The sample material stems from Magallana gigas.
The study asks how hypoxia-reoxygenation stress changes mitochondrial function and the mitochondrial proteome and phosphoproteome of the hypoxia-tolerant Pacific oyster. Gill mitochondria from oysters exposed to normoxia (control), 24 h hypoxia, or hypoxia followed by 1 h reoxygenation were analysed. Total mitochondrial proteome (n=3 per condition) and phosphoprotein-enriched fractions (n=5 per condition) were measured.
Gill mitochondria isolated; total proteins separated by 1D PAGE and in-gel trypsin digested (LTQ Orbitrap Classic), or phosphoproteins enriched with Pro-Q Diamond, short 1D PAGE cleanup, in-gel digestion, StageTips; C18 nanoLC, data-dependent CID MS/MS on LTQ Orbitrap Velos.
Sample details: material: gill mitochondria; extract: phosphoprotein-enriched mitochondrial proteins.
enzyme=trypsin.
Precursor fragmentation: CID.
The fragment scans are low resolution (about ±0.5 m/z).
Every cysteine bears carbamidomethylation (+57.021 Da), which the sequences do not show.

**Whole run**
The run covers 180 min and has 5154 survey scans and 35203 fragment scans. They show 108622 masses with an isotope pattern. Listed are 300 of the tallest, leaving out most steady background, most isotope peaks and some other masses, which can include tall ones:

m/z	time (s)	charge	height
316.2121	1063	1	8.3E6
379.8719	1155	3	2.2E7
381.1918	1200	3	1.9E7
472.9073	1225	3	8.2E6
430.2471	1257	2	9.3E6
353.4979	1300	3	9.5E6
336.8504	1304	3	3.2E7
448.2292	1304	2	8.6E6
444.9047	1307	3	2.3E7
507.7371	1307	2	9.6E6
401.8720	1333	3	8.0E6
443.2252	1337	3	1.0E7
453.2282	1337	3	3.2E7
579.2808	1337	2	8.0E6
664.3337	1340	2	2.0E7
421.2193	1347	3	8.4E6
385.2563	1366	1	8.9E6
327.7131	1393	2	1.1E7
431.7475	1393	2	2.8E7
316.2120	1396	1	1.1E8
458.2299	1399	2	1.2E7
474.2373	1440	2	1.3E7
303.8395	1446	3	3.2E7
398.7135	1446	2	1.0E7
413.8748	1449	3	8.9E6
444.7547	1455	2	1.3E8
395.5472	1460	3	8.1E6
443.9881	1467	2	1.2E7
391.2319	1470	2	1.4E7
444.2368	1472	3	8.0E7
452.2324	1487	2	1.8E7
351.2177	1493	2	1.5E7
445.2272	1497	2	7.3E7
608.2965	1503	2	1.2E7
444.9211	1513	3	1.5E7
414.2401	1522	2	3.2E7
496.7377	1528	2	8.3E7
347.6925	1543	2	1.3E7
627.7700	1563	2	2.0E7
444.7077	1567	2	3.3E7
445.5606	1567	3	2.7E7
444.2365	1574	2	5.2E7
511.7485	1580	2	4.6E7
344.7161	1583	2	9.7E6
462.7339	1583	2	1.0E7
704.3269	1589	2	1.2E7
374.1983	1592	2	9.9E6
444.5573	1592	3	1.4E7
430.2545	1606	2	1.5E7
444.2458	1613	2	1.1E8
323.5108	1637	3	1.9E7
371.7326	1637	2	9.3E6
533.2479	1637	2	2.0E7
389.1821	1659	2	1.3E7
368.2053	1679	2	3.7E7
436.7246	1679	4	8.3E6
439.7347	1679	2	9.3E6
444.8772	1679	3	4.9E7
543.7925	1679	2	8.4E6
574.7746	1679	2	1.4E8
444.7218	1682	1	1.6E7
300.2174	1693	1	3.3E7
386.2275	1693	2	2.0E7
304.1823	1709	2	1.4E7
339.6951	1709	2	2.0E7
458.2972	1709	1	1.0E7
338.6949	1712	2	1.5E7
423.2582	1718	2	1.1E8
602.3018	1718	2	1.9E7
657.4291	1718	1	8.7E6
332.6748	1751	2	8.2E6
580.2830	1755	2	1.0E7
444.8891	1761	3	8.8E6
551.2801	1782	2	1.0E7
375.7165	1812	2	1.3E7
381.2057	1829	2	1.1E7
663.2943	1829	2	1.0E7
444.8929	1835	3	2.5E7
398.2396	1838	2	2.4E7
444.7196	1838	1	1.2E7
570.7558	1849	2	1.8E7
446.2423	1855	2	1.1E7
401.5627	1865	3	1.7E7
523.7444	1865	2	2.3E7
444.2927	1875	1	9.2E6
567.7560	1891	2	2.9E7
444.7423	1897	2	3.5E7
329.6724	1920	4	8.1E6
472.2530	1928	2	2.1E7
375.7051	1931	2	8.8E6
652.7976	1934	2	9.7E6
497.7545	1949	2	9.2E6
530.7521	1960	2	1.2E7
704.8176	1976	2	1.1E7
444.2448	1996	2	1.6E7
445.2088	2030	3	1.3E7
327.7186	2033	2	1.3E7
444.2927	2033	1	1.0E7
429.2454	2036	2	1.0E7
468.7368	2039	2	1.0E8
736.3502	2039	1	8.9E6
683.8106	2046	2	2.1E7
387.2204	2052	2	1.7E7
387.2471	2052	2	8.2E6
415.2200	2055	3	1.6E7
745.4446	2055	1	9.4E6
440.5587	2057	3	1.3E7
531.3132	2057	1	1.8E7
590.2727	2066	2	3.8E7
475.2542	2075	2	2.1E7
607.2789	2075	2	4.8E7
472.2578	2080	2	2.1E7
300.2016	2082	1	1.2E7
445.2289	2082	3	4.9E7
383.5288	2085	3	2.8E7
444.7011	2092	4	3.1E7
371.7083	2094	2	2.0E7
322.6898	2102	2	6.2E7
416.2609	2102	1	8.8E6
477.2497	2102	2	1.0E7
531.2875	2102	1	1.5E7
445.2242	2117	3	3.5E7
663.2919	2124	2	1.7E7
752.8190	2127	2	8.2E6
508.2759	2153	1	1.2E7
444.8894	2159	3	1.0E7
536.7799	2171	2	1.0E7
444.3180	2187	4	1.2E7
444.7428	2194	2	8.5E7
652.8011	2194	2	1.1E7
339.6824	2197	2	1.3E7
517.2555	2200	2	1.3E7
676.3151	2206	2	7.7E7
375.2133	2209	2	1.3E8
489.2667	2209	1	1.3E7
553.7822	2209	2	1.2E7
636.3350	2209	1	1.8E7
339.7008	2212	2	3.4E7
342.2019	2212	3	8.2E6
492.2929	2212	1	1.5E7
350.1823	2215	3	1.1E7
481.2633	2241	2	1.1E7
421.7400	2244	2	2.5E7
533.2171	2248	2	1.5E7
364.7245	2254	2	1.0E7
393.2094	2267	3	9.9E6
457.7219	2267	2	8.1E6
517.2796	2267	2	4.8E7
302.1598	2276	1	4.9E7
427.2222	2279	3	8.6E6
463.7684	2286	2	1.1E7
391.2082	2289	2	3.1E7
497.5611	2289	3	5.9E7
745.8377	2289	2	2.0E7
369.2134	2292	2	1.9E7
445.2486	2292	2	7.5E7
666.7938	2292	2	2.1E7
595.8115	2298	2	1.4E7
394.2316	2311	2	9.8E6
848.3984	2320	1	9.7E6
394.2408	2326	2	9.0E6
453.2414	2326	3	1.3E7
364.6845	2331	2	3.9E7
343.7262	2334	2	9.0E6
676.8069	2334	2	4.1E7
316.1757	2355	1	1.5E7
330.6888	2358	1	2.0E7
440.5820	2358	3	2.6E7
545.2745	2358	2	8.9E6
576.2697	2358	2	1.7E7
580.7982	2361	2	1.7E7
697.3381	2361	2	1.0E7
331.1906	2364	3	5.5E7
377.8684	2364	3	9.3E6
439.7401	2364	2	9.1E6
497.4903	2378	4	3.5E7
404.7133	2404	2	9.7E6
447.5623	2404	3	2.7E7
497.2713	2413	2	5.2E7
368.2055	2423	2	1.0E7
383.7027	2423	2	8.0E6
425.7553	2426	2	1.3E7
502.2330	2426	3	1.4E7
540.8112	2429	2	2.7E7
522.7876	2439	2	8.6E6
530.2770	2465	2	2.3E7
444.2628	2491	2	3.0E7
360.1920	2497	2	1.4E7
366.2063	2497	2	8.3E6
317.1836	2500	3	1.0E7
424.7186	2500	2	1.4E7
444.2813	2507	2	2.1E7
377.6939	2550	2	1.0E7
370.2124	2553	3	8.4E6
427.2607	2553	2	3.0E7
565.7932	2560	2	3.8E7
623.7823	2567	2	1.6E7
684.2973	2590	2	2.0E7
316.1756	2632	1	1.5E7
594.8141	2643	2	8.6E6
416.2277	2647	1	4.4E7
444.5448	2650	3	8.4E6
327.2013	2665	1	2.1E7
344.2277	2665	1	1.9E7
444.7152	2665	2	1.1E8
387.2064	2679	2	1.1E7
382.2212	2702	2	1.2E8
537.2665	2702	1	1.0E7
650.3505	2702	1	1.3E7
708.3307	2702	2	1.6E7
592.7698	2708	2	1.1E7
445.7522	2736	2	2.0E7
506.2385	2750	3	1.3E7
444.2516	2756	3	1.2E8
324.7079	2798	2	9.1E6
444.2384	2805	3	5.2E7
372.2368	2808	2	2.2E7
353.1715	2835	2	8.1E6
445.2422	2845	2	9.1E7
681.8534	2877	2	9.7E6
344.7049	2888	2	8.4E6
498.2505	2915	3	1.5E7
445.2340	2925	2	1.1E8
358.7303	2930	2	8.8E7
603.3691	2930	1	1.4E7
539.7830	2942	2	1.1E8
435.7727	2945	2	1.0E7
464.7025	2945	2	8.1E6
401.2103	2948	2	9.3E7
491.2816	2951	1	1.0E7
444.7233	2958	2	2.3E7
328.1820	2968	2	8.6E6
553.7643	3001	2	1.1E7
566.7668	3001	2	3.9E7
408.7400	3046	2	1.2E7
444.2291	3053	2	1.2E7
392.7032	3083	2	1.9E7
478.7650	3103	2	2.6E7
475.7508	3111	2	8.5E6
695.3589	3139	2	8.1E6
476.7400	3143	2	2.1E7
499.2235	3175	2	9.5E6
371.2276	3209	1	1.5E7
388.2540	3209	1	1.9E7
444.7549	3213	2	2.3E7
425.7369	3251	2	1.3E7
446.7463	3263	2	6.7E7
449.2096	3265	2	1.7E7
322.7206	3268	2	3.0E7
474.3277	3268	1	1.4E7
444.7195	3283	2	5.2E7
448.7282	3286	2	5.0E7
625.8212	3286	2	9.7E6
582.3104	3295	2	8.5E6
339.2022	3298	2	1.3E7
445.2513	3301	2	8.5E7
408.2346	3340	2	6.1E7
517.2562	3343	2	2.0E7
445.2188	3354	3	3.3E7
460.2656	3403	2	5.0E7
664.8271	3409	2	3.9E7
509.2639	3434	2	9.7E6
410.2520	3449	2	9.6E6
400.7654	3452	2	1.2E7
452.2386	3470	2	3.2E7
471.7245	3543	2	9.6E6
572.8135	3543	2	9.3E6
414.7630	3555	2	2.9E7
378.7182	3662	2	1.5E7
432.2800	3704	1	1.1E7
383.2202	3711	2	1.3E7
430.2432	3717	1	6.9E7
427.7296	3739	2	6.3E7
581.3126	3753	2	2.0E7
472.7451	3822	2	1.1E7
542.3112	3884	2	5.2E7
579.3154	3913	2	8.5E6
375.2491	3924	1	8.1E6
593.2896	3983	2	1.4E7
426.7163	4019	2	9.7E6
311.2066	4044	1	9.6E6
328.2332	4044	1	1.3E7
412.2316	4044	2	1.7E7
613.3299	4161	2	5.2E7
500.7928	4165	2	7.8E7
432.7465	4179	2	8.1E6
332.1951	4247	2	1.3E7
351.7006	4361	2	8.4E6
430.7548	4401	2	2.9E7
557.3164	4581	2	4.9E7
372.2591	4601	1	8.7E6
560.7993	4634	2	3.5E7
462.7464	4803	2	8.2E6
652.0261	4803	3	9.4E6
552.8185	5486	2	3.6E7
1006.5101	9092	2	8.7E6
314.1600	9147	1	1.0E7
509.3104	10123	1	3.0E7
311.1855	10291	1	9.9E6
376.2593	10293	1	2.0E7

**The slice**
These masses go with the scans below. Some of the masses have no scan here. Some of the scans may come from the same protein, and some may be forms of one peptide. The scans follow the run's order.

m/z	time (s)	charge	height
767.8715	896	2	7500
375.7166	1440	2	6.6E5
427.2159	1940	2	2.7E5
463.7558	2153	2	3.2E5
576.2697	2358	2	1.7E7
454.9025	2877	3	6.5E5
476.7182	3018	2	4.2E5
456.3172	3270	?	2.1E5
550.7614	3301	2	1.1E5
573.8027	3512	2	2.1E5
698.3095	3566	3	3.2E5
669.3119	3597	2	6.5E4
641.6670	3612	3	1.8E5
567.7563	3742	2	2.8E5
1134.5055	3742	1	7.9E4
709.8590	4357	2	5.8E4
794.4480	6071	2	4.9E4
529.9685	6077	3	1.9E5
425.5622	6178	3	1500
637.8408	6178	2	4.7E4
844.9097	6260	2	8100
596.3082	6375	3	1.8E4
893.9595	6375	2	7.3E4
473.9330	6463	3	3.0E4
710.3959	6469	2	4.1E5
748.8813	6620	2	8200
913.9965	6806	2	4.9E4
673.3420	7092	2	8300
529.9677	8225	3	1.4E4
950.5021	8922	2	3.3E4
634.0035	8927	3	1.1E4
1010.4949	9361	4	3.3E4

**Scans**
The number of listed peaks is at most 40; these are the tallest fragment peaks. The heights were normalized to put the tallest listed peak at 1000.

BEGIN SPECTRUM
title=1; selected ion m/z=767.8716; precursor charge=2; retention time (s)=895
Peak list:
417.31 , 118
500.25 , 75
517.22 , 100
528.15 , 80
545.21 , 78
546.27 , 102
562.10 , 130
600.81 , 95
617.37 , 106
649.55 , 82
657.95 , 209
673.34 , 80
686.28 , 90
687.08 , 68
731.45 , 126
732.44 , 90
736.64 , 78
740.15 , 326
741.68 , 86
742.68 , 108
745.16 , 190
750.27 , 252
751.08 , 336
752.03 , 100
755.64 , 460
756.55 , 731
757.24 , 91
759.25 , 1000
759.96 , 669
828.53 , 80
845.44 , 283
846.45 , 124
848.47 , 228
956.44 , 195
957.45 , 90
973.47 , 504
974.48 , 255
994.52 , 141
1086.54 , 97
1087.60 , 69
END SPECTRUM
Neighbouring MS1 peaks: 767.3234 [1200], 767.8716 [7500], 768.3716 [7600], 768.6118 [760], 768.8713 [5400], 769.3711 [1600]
Top candidate: YGNNIQNNAENKR
Probability correct: 99%
From: Tetraspanin-17 (CGI_10003317, K1PJD9, Magallana gigas)
Fragment matches:
759.25: precursor-H2O++
973.47: y8
845.44: y7
974.48: y8 isotope
657.95: y11++
956.44: y8-NH3
731.45: y6
846.45: y7 isotope
417.31: y3
617.37: y5
546.27: y4
1086.54: y9
600.81: y10++
957.45: y8-NH3 isotope
686.28: y12++
673.34: b6-NH3
828.53: y7-NH3
528.15: y4-H2O
545.21: b5-NH3
1087.60: y9 isotope

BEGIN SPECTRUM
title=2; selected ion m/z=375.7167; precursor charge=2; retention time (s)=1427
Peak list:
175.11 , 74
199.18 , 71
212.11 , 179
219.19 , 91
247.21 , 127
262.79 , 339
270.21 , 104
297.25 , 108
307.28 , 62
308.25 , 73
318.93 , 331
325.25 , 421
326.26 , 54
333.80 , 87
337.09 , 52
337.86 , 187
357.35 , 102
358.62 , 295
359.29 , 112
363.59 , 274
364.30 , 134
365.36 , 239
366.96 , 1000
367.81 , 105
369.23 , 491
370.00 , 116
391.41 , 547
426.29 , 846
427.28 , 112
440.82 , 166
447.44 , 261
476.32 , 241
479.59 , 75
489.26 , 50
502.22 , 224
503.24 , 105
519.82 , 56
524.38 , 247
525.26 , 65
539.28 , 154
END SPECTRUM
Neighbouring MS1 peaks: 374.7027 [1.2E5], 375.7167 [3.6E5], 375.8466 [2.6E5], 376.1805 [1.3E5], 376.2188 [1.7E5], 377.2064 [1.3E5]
Top candidate: NPLGPPR
Probability correct: 95%
From: Tetraspanin-17 (CGI_10003317, K1PJD9, Magallana gigas)
Fragment matches:
366.96: precursor-H2O++
426.29: y4
369.23: y3
325.25: b3
318.93: y6++
212.11: b2
539.28: y5
364.30: b4-H2O
427.28: y4 isotope
297.25: a3
270.21: y5++
175.11: y1
308.25: b3-NH3
307.28: b3-H2O

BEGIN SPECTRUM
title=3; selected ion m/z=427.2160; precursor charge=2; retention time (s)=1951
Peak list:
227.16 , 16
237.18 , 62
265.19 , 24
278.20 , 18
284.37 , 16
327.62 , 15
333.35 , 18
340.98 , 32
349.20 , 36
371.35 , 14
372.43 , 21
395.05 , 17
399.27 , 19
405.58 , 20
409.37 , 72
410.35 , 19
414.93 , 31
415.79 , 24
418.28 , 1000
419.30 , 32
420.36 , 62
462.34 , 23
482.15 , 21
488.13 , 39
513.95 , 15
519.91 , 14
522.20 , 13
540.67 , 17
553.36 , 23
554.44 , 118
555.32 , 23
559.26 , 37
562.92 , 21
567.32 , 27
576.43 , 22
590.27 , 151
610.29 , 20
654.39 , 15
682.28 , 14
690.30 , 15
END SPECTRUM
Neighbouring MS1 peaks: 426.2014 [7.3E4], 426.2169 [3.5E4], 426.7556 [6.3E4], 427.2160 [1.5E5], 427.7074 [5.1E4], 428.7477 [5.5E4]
Top candidate: QASFAAMK
Probability correct: 99%
From: Rho GTPase-activating protein 5 (A0A8W8NLA8, Magallana gigas)
Fragment matches:
418.28: precursor-H2O++
420.36: y4
488.13: b5-NH3
559.26: b6-NH3
349.20: y3
567.32: y5
576.43: b6

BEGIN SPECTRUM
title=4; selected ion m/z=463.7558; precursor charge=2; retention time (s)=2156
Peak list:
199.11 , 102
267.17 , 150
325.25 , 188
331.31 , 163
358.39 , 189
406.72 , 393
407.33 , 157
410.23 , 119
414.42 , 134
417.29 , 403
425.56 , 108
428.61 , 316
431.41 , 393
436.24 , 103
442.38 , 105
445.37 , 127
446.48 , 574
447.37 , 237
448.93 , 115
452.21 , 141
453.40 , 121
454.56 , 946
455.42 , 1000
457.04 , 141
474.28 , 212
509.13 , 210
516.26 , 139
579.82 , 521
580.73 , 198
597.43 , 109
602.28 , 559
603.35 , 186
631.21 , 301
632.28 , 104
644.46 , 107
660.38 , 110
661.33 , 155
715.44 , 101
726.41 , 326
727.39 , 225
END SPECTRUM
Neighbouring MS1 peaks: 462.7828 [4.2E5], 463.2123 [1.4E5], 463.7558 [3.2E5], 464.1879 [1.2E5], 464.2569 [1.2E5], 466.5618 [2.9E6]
Top candidate: NPIQEVAR
Probability correct: 98%
From: Phosphatidylinositol-3,4,5-trisphosphate 3-phosphatase TPTE2 (CGI_10027285, K1R1N5, Magallana gigas)
Fragment matches:
454.56: precursor-H2O++
602.28: y5
406.72: y7++
474.28: y4
358.39: y6++
325.25: b3
603.35: y5 isotope
436.24: b4-NH3
715.44: y6

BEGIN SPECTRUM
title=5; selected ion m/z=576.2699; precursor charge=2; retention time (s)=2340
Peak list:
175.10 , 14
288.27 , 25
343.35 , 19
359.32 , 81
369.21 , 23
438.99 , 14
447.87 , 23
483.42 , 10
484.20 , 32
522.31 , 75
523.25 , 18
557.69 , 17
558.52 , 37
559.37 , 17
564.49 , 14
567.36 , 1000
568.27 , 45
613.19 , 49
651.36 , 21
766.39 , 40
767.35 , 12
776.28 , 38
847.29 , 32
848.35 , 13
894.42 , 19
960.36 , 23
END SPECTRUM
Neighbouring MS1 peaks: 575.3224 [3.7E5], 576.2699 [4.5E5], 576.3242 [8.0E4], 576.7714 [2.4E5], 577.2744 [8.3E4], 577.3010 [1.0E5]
Top candidate: QEQDEYAIR
Probability correct: 99%
From: acetyl-CoA C-acetyltransferase (A0A8W8J328, Magallana gigas)
Fragment matches:
567.36: precursor-H2O++
359.32: y3
522.31: y4
613.19: b5-NH3
766.39: y6
776.28: b6-NH3
484.20: b4-NH3
847.29: b7-NH3
288.27: y2
447.87: y7++
960.36: b8-NH3
369.21: b3-NH3
651.36: y5
523.25: y4 isotope
175.10: y1
848.35: b7-NH3 isotope
767.35: y6 isotope

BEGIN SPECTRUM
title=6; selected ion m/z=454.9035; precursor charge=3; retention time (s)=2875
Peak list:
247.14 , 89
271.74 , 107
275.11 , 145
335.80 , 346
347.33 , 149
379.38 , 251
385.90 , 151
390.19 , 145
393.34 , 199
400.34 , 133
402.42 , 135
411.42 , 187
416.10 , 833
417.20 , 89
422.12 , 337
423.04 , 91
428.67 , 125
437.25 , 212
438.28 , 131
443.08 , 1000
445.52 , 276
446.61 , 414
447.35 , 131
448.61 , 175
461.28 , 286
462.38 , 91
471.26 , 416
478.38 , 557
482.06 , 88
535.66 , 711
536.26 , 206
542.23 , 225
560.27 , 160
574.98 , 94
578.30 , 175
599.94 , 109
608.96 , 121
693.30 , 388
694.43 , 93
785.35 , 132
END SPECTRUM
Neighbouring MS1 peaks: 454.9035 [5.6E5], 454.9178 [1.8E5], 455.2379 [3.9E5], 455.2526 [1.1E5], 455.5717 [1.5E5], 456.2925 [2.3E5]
Top candidate: LSQAAAQDGVFQK
Probability correct: 99%
From: acetyl-CoA C-acetyltransferase (A0A8W8J328, Magallana gigas)
Fragment matches:
535.66: b11-H2O++
471.26: b10++ or b5
446.61: y8++
693.30: y6
335.80: b7++
422.12: y3
542.23: b6
393.34: b8++
411.42: y7++
578.30: y5
560.27: y5-H2O
347.33: y6++
275.11: y2
785.35: b8
608.96: b12++
599.94: b12-H2O++
271.74: b6++
694.43: y6 isotope
423.04: y3 isotope

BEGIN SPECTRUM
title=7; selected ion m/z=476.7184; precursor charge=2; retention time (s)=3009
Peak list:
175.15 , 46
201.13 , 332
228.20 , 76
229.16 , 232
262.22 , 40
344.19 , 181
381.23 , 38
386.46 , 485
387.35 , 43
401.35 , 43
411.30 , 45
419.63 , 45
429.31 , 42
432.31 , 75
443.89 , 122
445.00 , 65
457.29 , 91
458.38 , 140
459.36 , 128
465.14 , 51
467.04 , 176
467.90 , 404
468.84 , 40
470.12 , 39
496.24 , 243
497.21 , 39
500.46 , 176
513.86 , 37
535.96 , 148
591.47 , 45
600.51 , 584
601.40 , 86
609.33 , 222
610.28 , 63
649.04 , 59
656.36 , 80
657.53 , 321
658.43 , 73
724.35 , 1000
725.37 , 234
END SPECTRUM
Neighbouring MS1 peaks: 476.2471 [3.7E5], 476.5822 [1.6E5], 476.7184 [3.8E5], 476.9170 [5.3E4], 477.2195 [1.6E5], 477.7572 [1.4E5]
Top candidate: DLDLDM[+15.9949]SK
Probability correct: 99%
From: acetyl-CoA C-acetyltransferase (A0A8W8J328, Magallana gigas)
Fragment matches:
724.35: y6
467.90: precursor-H2O++
201.13: a2
496.24: y4
725.37: y6 isotope
229.16: b2
609.33: y5
344.19: b3
457.29: b4
610.28: y5 isotope
429.31: a4
497.21: y4 isotope
381.23: y3

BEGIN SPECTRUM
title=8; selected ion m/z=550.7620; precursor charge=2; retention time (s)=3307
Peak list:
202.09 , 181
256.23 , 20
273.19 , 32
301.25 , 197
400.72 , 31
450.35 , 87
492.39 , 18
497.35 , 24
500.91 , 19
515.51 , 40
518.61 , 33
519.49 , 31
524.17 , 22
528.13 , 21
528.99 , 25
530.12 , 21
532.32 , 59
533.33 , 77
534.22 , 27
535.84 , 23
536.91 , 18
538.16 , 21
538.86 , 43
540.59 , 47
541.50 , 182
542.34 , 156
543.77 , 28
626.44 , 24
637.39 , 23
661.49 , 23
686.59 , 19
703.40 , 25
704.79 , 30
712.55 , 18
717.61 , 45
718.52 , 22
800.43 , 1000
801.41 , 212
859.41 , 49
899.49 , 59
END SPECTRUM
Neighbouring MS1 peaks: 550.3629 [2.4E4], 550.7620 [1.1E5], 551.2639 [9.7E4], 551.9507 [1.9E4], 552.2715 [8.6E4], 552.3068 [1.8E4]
Top candidate: SNVPYYMAR
Probability correct: 98%
From: acetyl-CoA C-acetyltransferase (A0A8W8J328, Magallana gigas)
Fragment matches:
800.43: y6
801.41: y6 isotope
301.25: b3
541.50: precursor-H2O++
202.09: b2
450.35: y7++
533.33: a5
899.49: y7
273.19: a3
400.72: y6++
703.40: y5

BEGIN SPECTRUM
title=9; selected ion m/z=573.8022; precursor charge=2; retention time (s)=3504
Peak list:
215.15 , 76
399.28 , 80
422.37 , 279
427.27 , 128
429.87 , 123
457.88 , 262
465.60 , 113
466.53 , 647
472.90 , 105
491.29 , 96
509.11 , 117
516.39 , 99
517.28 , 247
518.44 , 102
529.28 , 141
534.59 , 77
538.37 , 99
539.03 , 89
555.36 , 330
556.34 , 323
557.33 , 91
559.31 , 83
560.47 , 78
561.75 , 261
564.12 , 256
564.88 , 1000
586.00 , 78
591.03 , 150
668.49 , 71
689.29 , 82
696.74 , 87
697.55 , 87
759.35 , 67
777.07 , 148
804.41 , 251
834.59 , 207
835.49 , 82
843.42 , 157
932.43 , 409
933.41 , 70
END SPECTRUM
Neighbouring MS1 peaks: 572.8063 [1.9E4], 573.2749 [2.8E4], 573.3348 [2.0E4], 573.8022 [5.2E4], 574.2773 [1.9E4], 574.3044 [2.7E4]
Top candidate: LTQDDLNSIK
Probability correct: 90%
From: Rho GTPase-activating protein 5 (A0A8W8NLA8, Magallana gigas)
Fragment matches:
564.88: precursor-H2O++
466.53: y8++
932.43: y8
555.36: b5-H2O
804.41: y7
517.28: y9++
689.29: y6
215.15: b2
668.49: b6-H2O
933.41: y8 isotope

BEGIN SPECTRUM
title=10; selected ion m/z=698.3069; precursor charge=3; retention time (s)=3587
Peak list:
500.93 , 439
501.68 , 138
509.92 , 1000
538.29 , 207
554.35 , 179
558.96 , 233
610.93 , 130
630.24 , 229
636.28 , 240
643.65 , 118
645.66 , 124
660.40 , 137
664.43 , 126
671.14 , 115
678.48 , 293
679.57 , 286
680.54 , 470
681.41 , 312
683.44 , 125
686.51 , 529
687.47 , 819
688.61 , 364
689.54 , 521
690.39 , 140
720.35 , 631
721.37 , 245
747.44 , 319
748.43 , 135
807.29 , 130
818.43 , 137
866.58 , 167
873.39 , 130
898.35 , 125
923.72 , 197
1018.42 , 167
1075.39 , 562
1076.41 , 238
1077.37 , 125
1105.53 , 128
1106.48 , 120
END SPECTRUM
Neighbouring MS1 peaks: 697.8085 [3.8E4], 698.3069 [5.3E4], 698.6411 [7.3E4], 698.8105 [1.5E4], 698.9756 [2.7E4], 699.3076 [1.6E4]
Top candidate: DQHESIYSDPNSPPYDTK
Probability correct: 90%
From: Rho GTPase-activating protein 5 (A0A8W8NLA8, Magallana gigas)
Fragment matches:
509.92: y9++
687.47: b12++
720.35: y6
1075.39: b9
678.48: b12-H2O++
721.37: y6 isotope
1076.41: b9 isotope
538.29: b9++
923.72: b16++
1018.42: y9
873.39: b7
610.93: y11++
807.29: y7
643.65: b11++

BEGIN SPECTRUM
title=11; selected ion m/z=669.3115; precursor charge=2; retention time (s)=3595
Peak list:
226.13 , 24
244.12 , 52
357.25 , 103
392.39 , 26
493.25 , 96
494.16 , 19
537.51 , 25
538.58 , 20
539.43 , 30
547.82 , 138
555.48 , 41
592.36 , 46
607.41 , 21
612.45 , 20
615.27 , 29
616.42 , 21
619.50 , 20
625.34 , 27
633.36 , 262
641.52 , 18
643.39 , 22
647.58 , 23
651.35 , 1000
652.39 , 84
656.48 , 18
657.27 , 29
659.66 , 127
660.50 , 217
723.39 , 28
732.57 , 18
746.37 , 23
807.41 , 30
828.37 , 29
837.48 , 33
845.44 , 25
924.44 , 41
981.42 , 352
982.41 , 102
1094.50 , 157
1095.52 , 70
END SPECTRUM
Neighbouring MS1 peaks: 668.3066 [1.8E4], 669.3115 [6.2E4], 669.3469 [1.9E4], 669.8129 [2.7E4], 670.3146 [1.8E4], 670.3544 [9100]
Top candidate: NEIGSNMVTNMK
Probability correct: 99%
From: Tetraspanin-17 (CGI_10003317, K1PJD9, Magallana gigas)
Fragment matches:
981.42: y9
660.50: precursor-H2O++
1094.50: y10
547.82: y10++
357.25: b3
982.41: y9 isotope
493.25: y4
1095.52: y10 isotope
244.12: b2
592.36: y5
924.44: y8
837.48: y7
828.37: b8-NH3
615.27: b6
723.39: y6
392.39: y3
845.44: b8
226.13: b2-H2O
746.37: b7
494.16: y4 isotope

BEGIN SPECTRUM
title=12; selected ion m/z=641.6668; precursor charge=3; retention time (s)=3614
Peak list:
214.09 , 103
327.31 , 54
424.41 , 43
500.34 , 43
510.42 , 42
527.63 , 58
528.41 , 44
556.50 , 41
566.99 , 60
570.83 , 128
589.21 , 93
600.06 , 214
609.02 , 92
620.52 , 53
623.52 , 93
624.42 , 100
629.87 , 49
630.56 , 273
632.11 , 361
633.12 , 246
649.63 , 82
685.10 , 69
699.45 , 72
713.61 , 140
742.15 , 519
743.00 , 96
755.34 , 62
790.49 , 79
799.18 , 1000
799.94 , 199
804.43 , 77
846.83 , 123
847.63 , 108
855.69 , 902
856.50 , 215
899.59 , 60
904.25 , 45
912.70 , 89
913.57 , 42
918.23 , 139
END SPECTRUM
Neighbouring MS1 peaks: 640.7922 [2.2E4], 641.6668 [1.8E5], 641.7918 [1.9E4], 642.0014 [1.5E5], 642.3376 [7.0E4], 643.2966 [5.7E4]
Top candidate: VNINGGAVSIGHPIGM[+15.9949]SGAR
Probability correct: 99%
From: acetyl-CoA C-acetyltransferase (A0A8W8J328, Magallana gigas)
Fragment matches:
799.18: y17++
855.69: y18++
742.15: y16++
600.06: y12++ or b13-H2O++
713.61: y15++
570.83: y18+++
214.09: b2
609.02: b13++ or y19+++
912.70: y19++
649.63: y13++
804.43: y8
327.31: b3
556.50: y11++

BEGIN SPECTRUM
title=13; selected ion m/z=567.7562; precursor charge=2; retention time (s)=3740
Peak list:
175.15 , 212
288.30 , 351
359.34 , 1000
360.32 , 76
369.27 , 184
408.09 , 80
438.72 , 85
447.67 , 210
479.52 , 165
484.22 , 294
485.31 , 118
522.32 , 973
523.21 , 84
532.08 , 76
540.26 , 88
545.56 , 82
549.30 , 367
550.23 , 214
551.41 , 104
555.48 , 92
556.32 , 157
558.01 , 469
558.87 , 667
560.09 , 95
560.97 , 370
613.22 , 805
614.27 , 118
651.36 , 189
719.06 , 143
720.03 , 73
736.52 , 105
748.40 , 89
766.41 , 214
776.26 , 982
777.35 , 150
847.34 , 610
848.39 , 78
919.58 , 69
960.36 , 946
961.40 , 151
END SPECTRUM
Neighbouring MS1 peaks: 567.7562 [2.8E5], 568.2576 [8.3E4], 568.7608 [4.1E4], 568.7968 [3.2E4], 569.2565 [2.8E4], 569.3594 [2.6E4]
Against scan 5, this peptide measures about 17.03 Da lighter. Shared peaks include that scan's y1, y2, y3, y4, y5, y6 and y7++.
Top candidate: [-17.0265]-QEQDEYAIR
Probability correct: 99%
From: acetyl-CoA C-acetyltransferase (A0A8W8J328, Magallana gigas)
Fragment matches:
359.34: y3
776.26: b6
522.32: y4
960.36: b8
613.22: b5
558.87: precursor-H2O++
847.34: b7
288.30: y2
484.22: b4
766.41: y6
175.15: y1
447.67: y7++
651.36: y5
369.27: b3
961.40: b8 isotope
777.35: b6 isotope
485.31: b4 isotope
614.27: b5 isotope
748.40: y6-H2O
438.72: y7-H2O++
523.21: y4 isotope
848.39: b7 isotope
360.32: y3 isotope

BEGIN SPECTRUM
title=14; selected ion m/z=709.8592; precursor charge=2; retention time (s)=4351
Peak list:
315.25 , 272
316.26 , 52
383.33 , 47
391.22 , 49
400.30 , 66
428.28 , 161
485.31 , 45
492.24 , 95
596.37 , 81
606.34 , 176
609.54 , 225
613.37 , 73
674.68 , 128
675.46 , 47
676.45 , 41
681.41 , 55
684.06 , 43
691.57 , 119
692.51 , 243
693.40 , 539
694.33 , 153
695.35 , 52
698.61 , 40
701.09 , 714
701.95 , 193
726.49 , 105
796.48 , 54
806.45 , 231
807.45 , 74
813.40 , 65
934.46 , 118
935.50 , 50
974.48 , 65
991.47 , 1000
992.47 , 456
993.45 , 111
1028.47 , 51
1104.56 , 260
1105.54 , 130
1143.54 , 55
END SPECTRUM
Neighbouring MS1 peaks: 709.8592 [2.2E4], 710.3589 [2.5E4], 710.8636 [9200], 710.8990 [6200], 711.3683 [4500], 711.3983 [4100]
Top candidate: SNLIGQLSNTDEK
Probability correct: 99%
From: Tr-type G domain-containing protein (A0A8W8HV10, Magallana gigas)
Fragment matches:
991.47: y9
701.09: precursor-H2O++
693.40: y6
992.47: y9 isotope
315.25: b3
1104.56: y10
806.45: y7
609.54: y11++
606.34: y5
428.28: b4
694.33: y6 isotope
1105.54: y10 isotope
934.46: y8
726.49: b7
492.24: y4
596.37: b6-NH3
807.45: y7 isotope
613.37: b6
400.30: a4
813.40: b8
974.48: y9-NH3
1143.54: b11
796.48: b8-NH3
1028.47: b10
935.50: y8 isotope
391.22: y3
485.31: b5

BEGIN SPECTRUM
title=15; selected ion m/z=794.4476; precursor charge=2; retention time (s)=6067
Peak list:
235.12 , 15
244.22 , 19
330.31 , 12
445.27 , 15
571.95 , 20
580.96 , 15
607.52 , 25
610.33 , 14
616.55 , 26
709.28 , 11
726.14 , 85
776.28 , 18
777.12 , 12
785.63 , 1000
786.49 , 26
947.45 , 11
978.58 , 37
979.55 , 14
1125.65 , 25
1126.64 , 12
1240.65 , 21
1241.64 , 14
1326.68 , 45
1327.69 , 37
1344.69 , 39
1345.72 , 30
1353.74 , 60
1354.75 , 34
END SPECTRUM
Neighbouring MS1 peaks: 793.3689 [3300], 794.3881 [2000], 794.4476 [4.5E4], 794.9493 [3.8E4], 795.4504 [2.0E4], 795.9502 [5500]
Top candidate: HPIDFPTAPALAIPK
Probability correct: 99%
From: acetyl-CoA C-acetyltransferase (A0A8W8J328, Magallana gigas)
Fragment matches:
785.63: precursor-H2O++
726.14: y14++
1353.74: y13
1326.68: b13-H2O
1344.69: b13
978.58: y10
1327.69: b13-H2O isotope
1354.75: y13 isotope
1345.72: b13 isotope
616.55: b12++
1125.65: y11
1240.65: y12
244.22: y2
235.12: b2
979.55: y10 isotope
610.33: b5
1241.64: y12 isotope
1126.64: y11 isotope

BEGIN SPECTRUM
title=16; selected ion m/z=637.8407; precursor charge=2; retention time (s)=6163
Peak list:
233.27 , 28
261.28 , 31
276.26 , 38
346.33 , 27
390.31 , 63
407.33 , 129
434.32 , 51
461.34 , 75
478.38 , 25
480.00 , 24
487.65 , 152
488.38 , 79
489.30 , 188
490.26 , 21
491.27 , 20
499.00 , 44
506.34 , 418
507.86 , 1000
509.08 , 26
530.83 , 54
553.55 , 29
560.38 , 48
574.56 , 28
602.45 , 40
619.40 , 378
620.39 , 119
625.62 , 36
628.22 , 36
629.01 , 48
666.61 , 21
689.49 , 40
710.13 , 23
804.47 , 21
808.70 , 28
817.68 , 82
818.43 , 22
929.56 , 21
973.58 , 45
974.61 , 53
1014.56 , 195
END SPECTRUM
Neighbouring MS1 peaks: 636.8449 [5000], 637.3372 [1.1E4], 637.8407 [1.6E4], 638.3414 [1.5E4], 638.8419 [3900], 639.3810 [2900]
Top candidate: FLPDLETIGNR
Probability correct: 90%
From: Rho GTPase-activating protein 5 (A0A8W8NLA8, Magallana gigas)
Fragment matches:
507.86: y9++
1014.56: y9
629.01: precursor-H2O++
560.38: y5
689.49: y6
261.28: b2
233.27: a2
346.33: y3
929.56: b8

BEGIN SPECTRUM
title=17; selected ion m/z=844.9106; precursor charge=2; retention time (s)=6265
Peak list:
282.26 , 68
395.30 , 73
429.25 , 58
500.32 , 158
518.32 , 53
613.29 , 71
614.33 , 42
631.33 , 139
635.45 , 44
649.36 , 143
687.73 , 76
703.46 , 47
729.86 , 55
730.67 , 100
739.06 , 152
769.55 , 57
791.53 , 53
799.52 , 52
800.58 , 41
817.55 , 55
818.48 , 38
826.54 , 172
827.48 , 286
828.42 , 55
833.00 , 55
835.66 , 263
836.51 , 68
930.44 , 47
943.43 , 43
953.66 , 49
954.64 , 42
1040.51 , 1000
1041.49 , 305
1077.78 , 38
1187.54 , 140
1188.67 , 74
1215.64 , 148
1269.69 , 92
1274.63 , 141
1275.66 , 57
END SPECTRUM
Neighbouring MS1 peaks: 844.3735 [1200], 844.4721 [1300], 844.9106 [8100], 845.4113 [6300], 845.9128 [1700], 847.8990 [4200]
Top candidate: VIAMSFPSSGVSGMYR
Probability correct: 99%
From: Phosphatidylinositol-3,4,5-trisphosphate 3-phosphatase TPTE2 (CGI_10027285, K1R1N5, Magallana gigas)
Fragment matches:
1040.51: y10
1041.49: y10 isotope
835.66: precursor-H2O++
739.06: y14++
649.36: b6
1274.63: y12
1187.54: y11
631.33: b6-H2O
1188.67: y11 isotope
613.29: y5
1275.66: y12 isotope
769.55: y7
729.86: y14-H2O++
703.46: y13++
943.43: y9

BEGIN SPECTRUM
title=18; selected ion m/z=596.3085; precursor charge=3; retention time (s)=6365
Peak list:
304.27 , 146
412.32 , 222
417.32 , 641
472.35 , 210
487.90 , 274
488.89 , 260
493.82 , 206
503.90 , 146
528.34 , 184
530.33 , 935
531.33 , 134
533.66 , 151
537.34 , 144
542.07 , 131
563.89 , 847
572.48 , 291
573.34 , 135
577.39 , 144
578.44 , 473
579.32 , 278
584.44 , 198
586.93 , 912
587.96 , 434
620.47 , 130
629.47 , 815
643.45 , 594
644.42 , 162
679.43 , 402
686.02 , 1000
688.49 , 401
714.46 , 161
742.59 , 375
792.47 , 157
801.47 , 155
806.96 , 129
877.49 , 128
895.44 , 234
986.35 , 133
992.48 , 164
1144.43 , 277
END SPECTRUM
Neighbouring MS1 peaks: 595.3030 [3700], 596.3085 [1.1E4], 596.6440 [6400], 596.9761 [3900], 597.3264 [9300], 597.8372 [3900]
Top candidate: GLAGICN[+0.9840]GGGGASAILIER
Probability correct: 95%
From: acetyl-CoA C-acetyltransferase (A0A8W8J328, Magallana gigas)
Fragment matches:
686.02: b16++
530.33: y4
563.89: b14-H2O++
629.47: b15++
417.32: y3
643.45: y5
679.43: y14-H2O++
688.49: y14++
742.59: b17++
1144.43: b14
412.32: b5
493.82: y10++ or b12++
528.34: b13-H2O++
644.42: y5 isotope
714.46: y6
801.47: y7 or b9
304.27: y2
537.34: b13++
531.33: y4 isotope
986.35: b12
542.07: y12-H2O++
620.47: b15-H2O++
806.96: b18++

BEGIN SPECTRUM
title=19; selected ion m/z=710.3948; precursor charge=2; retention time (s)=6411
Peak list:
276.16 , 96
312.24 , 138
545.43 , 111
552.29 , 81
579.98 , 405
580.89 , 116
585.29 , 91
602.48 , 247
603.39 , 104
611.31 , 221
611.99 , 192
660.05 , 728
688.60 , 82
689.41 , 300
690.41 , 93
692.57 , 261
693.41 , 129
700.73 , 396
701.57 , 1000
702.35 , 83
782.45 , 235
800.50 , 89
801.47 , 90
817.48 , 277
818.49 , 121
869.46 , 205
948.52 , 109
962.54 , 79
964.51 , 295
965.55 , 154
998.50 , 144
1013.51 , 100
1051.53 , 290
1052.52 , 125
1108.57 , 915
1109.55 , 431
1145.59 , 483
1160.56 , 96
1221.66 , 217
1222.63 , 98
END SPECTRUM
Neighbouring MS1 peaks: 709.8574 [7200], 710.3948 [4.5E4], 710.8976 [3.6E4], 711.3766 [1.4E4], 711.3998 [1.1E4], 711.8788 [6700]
Top candidate: TPIGSFQSSLAALK
Probability correct: 99%
From: acetyl-CoA C-acetyltransferase (A0A8W8J328, Magallana gigas)
Fragment matches:
701.57: precursor-H2O++
1108.57: y11
660.05: y13++
1109.55: y11 isotope
689.41: y7
964.51: y9
1051.53: y10
817.48: y8
602.48: y6 or y12-H2O++
611.31: y12++
1221.66: y12
965.55: y9 isotope
312.24: b3
1052.52: y10 isotope
1222.63: y12 isotope
1160.56: b12
690.41: y7 isotope
585.29: b6-H2O
801.47: b8-NH3
800.50: y8-NH3 or b8-H2O

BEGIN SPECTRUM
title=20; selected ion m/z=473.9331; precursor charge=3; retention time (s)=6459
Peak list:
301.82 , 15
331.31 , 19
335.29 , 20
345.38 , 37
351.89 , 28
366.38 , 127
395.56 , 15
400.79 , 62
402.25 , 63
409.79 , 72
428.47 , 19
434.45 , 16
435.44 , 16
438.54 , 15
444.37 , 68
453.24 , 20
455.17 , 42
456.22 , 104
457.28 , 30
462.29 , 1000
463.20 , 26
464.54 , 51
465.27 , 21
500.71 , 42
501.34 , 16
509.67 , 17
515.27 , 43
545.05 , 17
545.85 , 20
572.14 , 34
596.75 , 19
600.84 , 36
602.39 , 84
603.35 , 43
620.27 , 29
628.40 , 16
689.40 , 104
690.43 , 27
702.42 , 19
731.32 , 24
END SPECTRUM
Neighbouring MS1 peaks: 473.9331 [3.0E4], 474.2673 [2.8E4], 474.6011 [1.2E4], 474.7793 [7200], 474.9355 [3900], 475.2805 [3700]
Top candidate: TPIGSFQSSLAALK
Probability correct: 99%
From: acetyl-CoA C-acetyltransferase (A0A8W8J328, Magallana gigas)
Fragment matches:
366.38: b7++
689.40: y7
456.22: b5
602.39: y6
402.25: y4
515.27: y5
345.38: y7++
457.28: b5 isotope
690.43: y7 isotope
731.32: b7
453.24: b9++

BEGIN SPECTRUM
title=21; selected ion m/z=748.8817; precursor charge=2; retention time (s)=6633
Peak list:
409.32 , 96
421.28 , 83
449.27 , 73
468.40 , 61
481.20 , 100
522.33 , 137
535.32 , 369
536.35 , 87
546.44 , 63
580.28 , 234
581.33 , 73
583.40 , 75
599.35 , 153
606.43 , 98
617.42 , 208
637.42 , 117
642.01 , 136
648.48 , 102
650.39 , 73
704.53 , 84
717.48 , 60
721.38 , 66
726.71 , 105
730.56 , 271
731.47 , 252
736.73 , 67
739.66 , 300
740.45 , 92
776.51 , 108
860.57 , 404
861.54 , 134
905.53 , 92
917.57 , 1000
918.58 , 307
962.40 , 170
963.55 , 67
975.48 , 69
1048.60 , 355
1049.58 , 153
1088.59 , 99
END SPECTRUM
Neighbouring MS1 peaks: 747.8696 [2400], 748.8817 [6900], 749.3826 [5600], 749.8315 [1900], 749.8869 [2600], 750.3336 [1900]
Top candidate: VDAYMGPLQIAYR
Probability correct: 99%
From: Tr-type G domain-containing protein (A0A8W8HV10, Magallana gigas)
Fragment matches:
917.57: y8
860.57: y7
1048.60: y9
918.58: y8 isotope
580.28: b5
1049.58: y9 isotope
522.33: y4
642.01: y11++
861.54: y7 isotope
637.42: b6
1088.59: b10
606.43: y10++
409.32: y3
421.28: a4
449.27: b4
650.39: y5
581.33: b5 isotope
975.48: b9

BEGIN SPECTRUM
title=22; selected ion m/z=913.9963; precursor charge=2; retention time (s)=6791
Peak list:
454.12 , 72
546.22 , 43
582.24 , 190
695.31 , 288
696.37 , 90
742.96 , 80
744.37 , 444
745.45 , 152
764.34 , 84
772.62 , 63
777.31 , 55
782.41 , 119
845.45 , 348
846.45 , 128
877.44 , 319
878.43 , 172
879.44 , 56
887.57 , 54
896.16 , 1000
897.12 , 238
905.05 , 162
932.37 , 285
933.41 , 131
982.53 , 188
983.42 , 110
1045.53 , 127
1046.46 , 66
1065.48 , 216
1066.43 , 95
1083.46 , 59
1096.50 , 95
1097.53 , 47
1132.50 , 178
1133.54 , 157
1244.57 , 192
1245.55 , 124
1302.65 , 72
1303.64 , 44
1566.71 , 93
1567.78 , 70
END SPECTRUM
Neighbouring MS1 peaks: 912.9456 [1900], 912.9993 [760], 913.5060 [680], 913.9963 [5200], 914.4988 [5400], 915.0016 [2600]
Top candidate: [-17.0265]-QATLGAGLSLSTPTTAINK
Probability correct: 99%
From: acetyl-CoA C-acetyltransferase (A0A8W8J328, Magallana gigas)
Fragment matches:
744.37: y7
845.45: y8
877.44: b10-H2O
695.31: b8
932.37: y9
1065.48: b12-H2O
582.24: b7
982.53: b11
1132.50: y11
905.05: precursor-H2O++
1133.54: y11 isotope
745.45: y7 isotope
933.41: y9 isotope
846.45: y8 isotope
1045.53: y10
782.41: b9
983.42: b11 isotope
1066.43: b12-H2O isotope
1566.71: b17
696.37: b8 isotope
764.34: b9-H2O
454.12: b5
1302.65: y13
1567.78: b17 isotope
1046.46: y10 isotope
772.62: y16++
1083.46: b12
1303.64: y13 isotope
546.22: y5

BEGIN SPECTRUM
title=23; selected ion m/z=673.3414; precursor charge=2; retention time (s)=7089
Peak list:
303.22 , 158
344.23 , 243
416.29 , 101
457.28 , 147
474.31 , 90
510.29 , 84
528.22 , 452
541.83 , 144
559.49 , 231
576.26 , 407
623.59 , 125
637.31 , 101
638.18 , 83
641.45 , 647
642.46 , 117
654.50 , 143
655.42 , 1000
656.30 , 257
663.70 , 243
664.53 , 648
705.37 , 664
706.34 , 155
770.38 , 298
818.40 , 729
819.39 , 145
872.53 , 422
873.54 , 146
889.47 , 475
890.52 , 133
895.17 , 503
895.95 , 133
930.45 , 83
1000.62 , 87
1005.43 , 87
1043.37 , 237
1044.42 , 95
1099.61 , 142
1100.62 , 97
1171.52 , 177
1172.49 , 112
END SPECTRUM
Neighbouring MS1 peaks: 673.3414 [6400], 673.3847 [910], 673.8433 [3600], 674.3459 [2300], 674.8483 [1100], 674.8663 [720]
Top candidate: DLDLALECLQR
Probability correct: 99%
From: Tr-type G domain-containing protein (A0A8W8HV10, Magallana gigas)
Fragment matches:
818.40: y6
705.37: y5
664.53: precursor-H2O++
641.45: b6
889.47: y7
528.22: b5
576.26: y4
770.38: b7
344.23: b3
1043.37: b9
559.49: y9++
1171.52: b10
303.22: y2
706.34: y5 isotope
457.28: b4
819.39: y6 isotope
1099.61: y9-H2O
890.52: y7 isotope
642.46: b6 isotope
1172.49: b10 isotope
416.29: y3
1100.62: y9-H2O isotope
1044.42: b9 isotope
510.29: b5-H2O
930.45: b8

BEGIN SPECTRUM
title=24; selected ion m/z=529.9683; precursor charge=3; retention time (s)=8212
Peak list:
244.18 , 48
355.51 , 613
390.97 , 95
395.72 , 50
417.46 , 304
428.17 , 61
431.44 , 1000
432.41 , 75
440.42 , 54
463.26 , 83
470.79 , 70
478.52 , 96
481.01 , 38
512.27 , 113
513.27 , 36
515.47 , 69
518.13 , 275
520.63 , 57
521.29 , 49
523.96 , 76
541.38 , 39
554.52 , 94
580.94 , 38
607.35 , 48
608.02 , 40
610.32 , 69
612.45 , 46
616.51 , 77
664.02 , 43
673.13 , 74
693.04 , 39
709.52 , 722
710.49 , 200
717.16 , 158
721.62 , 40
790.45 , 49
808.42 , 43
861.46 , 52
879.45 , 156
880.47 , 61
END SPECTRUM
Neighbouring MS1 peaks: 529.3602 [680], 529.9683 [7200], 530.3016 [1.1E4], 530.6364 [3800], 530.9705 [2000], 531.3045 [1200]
The same neutral mass as scan 15, at another charge, but 36 min later. Shared peaks include scan 15's b5, b12++ and y2.
Top candidate: HPIDFPTAPALAIPK
Probability correct: 99%
From: acetyl-CoA C-acetyltransferase (A0A8W8J328, Magallana gigas)
Fragment matches:
431.44: b8-H2O++
709.52: y7
355.51: y7++
710.49: y7 isotope
717.16: y14-H2O++
879.45: b8
390.97: y8++
554.52: y11-H2O++
463.26: b4
616.51: b12++
673.13: b13++
610.32: b5
880.47: b8 isotope
440.42: b8++
861.46: b8-H2O
395.72: b7-H2O++
790.45: b7-H2O
244.18: y2
607.35: b12-H2O++
612.45: y6
808.42: b7
721.62: b14++
541.38: y5
580.94: b11++

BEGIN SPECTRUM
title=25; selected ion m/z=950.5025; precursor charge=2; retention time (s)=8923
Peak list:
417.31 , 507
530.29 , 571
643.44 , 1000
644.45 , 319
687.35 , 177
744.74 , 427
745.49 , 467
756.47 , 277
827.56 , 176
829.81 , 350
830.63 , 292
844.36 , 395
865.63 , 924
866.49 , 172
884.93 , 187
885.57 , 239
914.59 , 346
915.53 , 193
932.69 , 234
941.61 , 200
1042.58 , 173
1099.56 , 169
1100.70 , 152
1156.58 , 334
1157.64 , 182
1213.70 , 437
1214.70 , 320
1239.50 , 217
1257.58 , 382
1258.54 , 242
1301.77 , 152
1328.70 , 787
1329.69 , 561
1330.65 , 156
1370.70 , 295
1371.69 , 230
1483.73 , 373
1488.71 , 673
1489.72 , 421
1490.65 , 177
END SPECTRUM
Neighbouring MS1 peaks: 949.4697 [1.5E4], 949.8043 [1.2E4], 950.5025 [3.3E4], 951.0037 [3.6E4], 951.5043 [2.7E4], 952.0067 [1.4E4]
Compared with scan 18, the neutral mass is about 113.09 Da heavier. Moved by the same mass: scan 18's b14 to 1257.58 (b15 here), y2 to 417.31 (y3 here), y3 to 530.29 (y4 here), y4 to 643.44 (y5 here), y5 to 756.47 (y6 here).
Top candidate: GLAGICN[+0.9840]GGGGASAILIERL
Probability correct: 95%
From: acetyl-CoA C-acetyltransferase (A0A8W8J328, Magallana gigas)
Fragment matches:
643.44: y5
865.63: y18++
1328.70: y14
1488.71: y15
530.29: y4
1329.69: y14 isotope
417.31: y3
1213.70: y13
744.74: y15++
1489.72: y15 isotope
1257.58: b15
1483.73: b17
829.81: y17++
914.59: y8
1156.58: y12
1214.70: y13 isotope
644.45: y5 isotope
1370.70: b16
756.47: y6
1258.54: b15 isotope
1371.69: b16 isotope
1239.50: b15-H2O
941.61: precursor-H2O++
915.53: y8 isotope
884.93: b19++
1157.64: y12 isotope
687.35: b7
827.56: y7
1042.58: y10
1099.56: y11

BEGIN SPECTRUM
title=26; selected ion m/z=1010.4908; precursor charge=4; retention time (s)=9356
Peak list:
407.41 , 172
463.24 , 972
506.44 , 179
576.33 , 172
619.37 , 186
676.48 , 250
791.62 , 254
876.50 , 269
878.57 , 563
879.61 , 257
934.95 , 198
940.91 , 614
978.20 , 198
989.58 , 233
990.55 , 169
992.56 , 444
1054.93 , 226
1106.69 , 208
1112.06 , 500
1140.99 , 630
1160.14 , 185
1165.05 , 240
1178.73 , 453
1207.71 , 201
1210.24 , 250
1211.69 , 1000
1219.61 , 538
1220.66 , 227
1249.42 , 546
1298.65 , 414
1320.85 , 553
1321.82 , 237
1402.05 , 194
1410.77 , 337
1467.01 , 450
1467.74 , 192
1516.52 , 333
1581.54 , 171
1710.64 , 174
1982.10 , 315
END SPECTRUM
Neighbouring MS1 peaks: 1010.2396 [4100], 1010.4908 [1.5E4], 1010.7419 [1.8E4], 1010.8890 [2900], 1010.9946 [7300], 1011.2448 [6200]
Top candidate: unknown

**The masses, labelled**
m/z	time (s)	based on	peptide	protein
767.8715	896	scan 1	YGNNIQNNAENKR	Tetraspanin-17 (K1PJD9)
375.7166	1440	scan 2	NPLGPPR	Tetraspanin-17 (K1PJD9)
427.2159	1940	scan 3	QASFAAMK	Rho GTPase-activating protein 5 (A0A8W8NLA8)
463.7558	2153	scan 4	NPIQEVAR	Phosphatidylinositol-3,4,5-trisphosphate 3-phosphatase TPTE2 (K1R1N5)
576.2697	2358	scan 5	QEQDEYAIR	acetyl-CoA C-acetyltransferase (A0A8W8J328)
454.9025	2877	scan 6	LSQAAAQDGVFQK	acetyl-CoA C-acetyltransferase (A0A8W8J328)
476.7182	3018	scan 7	DLDLDM[+15.9949]SK	acetyl-CoA C-acetyltransferase (A0A8W8J328)
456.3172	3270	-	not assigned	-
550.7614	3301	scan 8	SNVPYYMAR	acetyl-CoA C-acetyltransferase (A0A8W8J328)
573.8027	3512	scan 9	LTQDDLNSIK	Rho GTPase-activating protein 5 (A0A8W8NLA8)
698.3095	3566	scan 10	DQHESIYSDPNSPPYDTK	Rho GTPase-activating protein 5 (A0A8W8NLA8)
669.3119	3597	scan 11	NEIGSNMVTNMK	Tetraspanin-17 (K1PJD9)
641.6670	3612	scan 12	VNINGGAVSIGHPIGM[+15.9949]SGAR	acetyl-CoA C-acetyltransferase (A0A8W8J328)
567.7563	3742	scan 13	[-17.0265]-QEQDEYAIR	acetyl-CoA C-acetyltransferase (A0A8W8J328)
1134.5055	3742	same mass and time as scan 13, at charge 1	[-17.0265]-QEQDEYAIR	acetyl-CoA C-acetyltransferase (A0A8W8J328)
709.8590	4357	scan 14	SNLIGQLSNTDEK	Tr-type G domain-containing protein (A0A8W8HV10)
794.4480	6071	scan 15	HPIDFPTAPALAIPK	acetyl-CoA C-acetyltransferase (A0A8W8J328)
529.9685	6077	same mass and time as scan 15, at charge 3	HPIDFPTAPALAIPK	acetyl-CoA C-acetyltransferase (A0A8W8J328)
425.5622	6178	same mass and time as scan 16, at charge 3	FLPDLETIGNR	Rho GTPase-activating protein 5 (A0A8W8NLA8)
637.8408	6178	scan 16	FLPDLETIGNR	Rho GTPase-activating protein 5 (A0A8W8NLA8)
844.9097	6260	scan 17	VIAMSFPSSGVSGMYR	Phosphatidylinositol-3,4,5-trisphosphate 3-phosphatase TPTE2 (K1R1N5)
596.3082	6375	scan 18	GLAGICN[+0.9840]GGGGASAILIER	acetyl-CoA C-acetyltransferase (A0A8W8J328)
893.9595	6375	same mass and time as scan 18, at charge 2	GLAGICN[+0.9840]GGGGASAILIER	acetyl-CoA C-acetyltransferase (A0A8W8J328)
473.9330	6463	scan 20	TPIGSFQSSLAALK	acetyl-CoA C-acetyltransferase (A0A8W8J328)
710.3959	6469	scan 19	TPIGSFQSSLAALK	acetyl-CoA C-acetyltransferase (A0A8W8J328)
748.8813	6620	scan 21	VDAYMGPLQIAYR	Tr-type G domain-containing protein (A0A8W8HV10)
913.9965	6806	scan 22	[-17.0265]-QATLGAGLSLSTPTTAINK	acetyl-CoA C-acetyltransferase (A0A8W8J328)
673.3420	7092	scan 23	DLDLALECLQR	Tr-type G domain-containing protein (A0A8W8HV10)
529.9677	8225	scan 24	HPIDFPTAPALAIPK	acetyl-CoA C-acetyltransferase (A0A8W8J328)
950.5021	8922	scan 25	GLAGICN[+0.9840]GGGGASAILIERL	acetyl-CoA C-acetyltransferase (A0A8W8J328)
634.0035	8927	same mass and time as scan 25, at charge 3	GLAGICN[+0.9840]GGGGASAILIERL	acetyl-CoA C-acetyltransferase (A0A8W8J328)
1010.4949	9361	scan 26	not assigned	-

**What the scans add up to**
- Scans 1, 2 and 11: 3 peptides of Tetraspanin-17 (CGI_10003317, K1PJD9, Magallana gigas). These scans cover residues 33-44, 51-63 and 135-141 of its 209 residues.
- Scans 3, 9, 10 and 16: 4 peptides of Rho GTPase-activating protein 5 (A0A8W8NLA8, Magallana gigas). These scans cover residues 216-226, 386-395, 729-736 and 810-827 of its 1477 residues.
- Scans 4 and 17: 2 peptides of Phosphatidylinositol-3,4,5-trisphosphate 3-phosphatase TPTE2 (CGI_10027285, K1R1N5, Magallana gigas). These scans cover residues 244-267 of its 545 residues.
- Scans 5, 6, 7, 8, 12, 13, 15, 18, 19, 20, 22, 24 and 25: 10 peptides of acetyl-CoA C-acetyltransferase (A0A8W8J328, Magallana gigas). These scans cover residues 39-52, 95-113, 146-154, 198-206, 210-222, 309-323, 354-381 and 396-415 of its 415 residues.
- Scans 14, 21 and 23: 3 peptides of Tr-type G domain-containing protein (A0A8W8HV10, Magallana gigas). These scans cover residues 251-263, 485-495 and 534-546 of its 774 residues.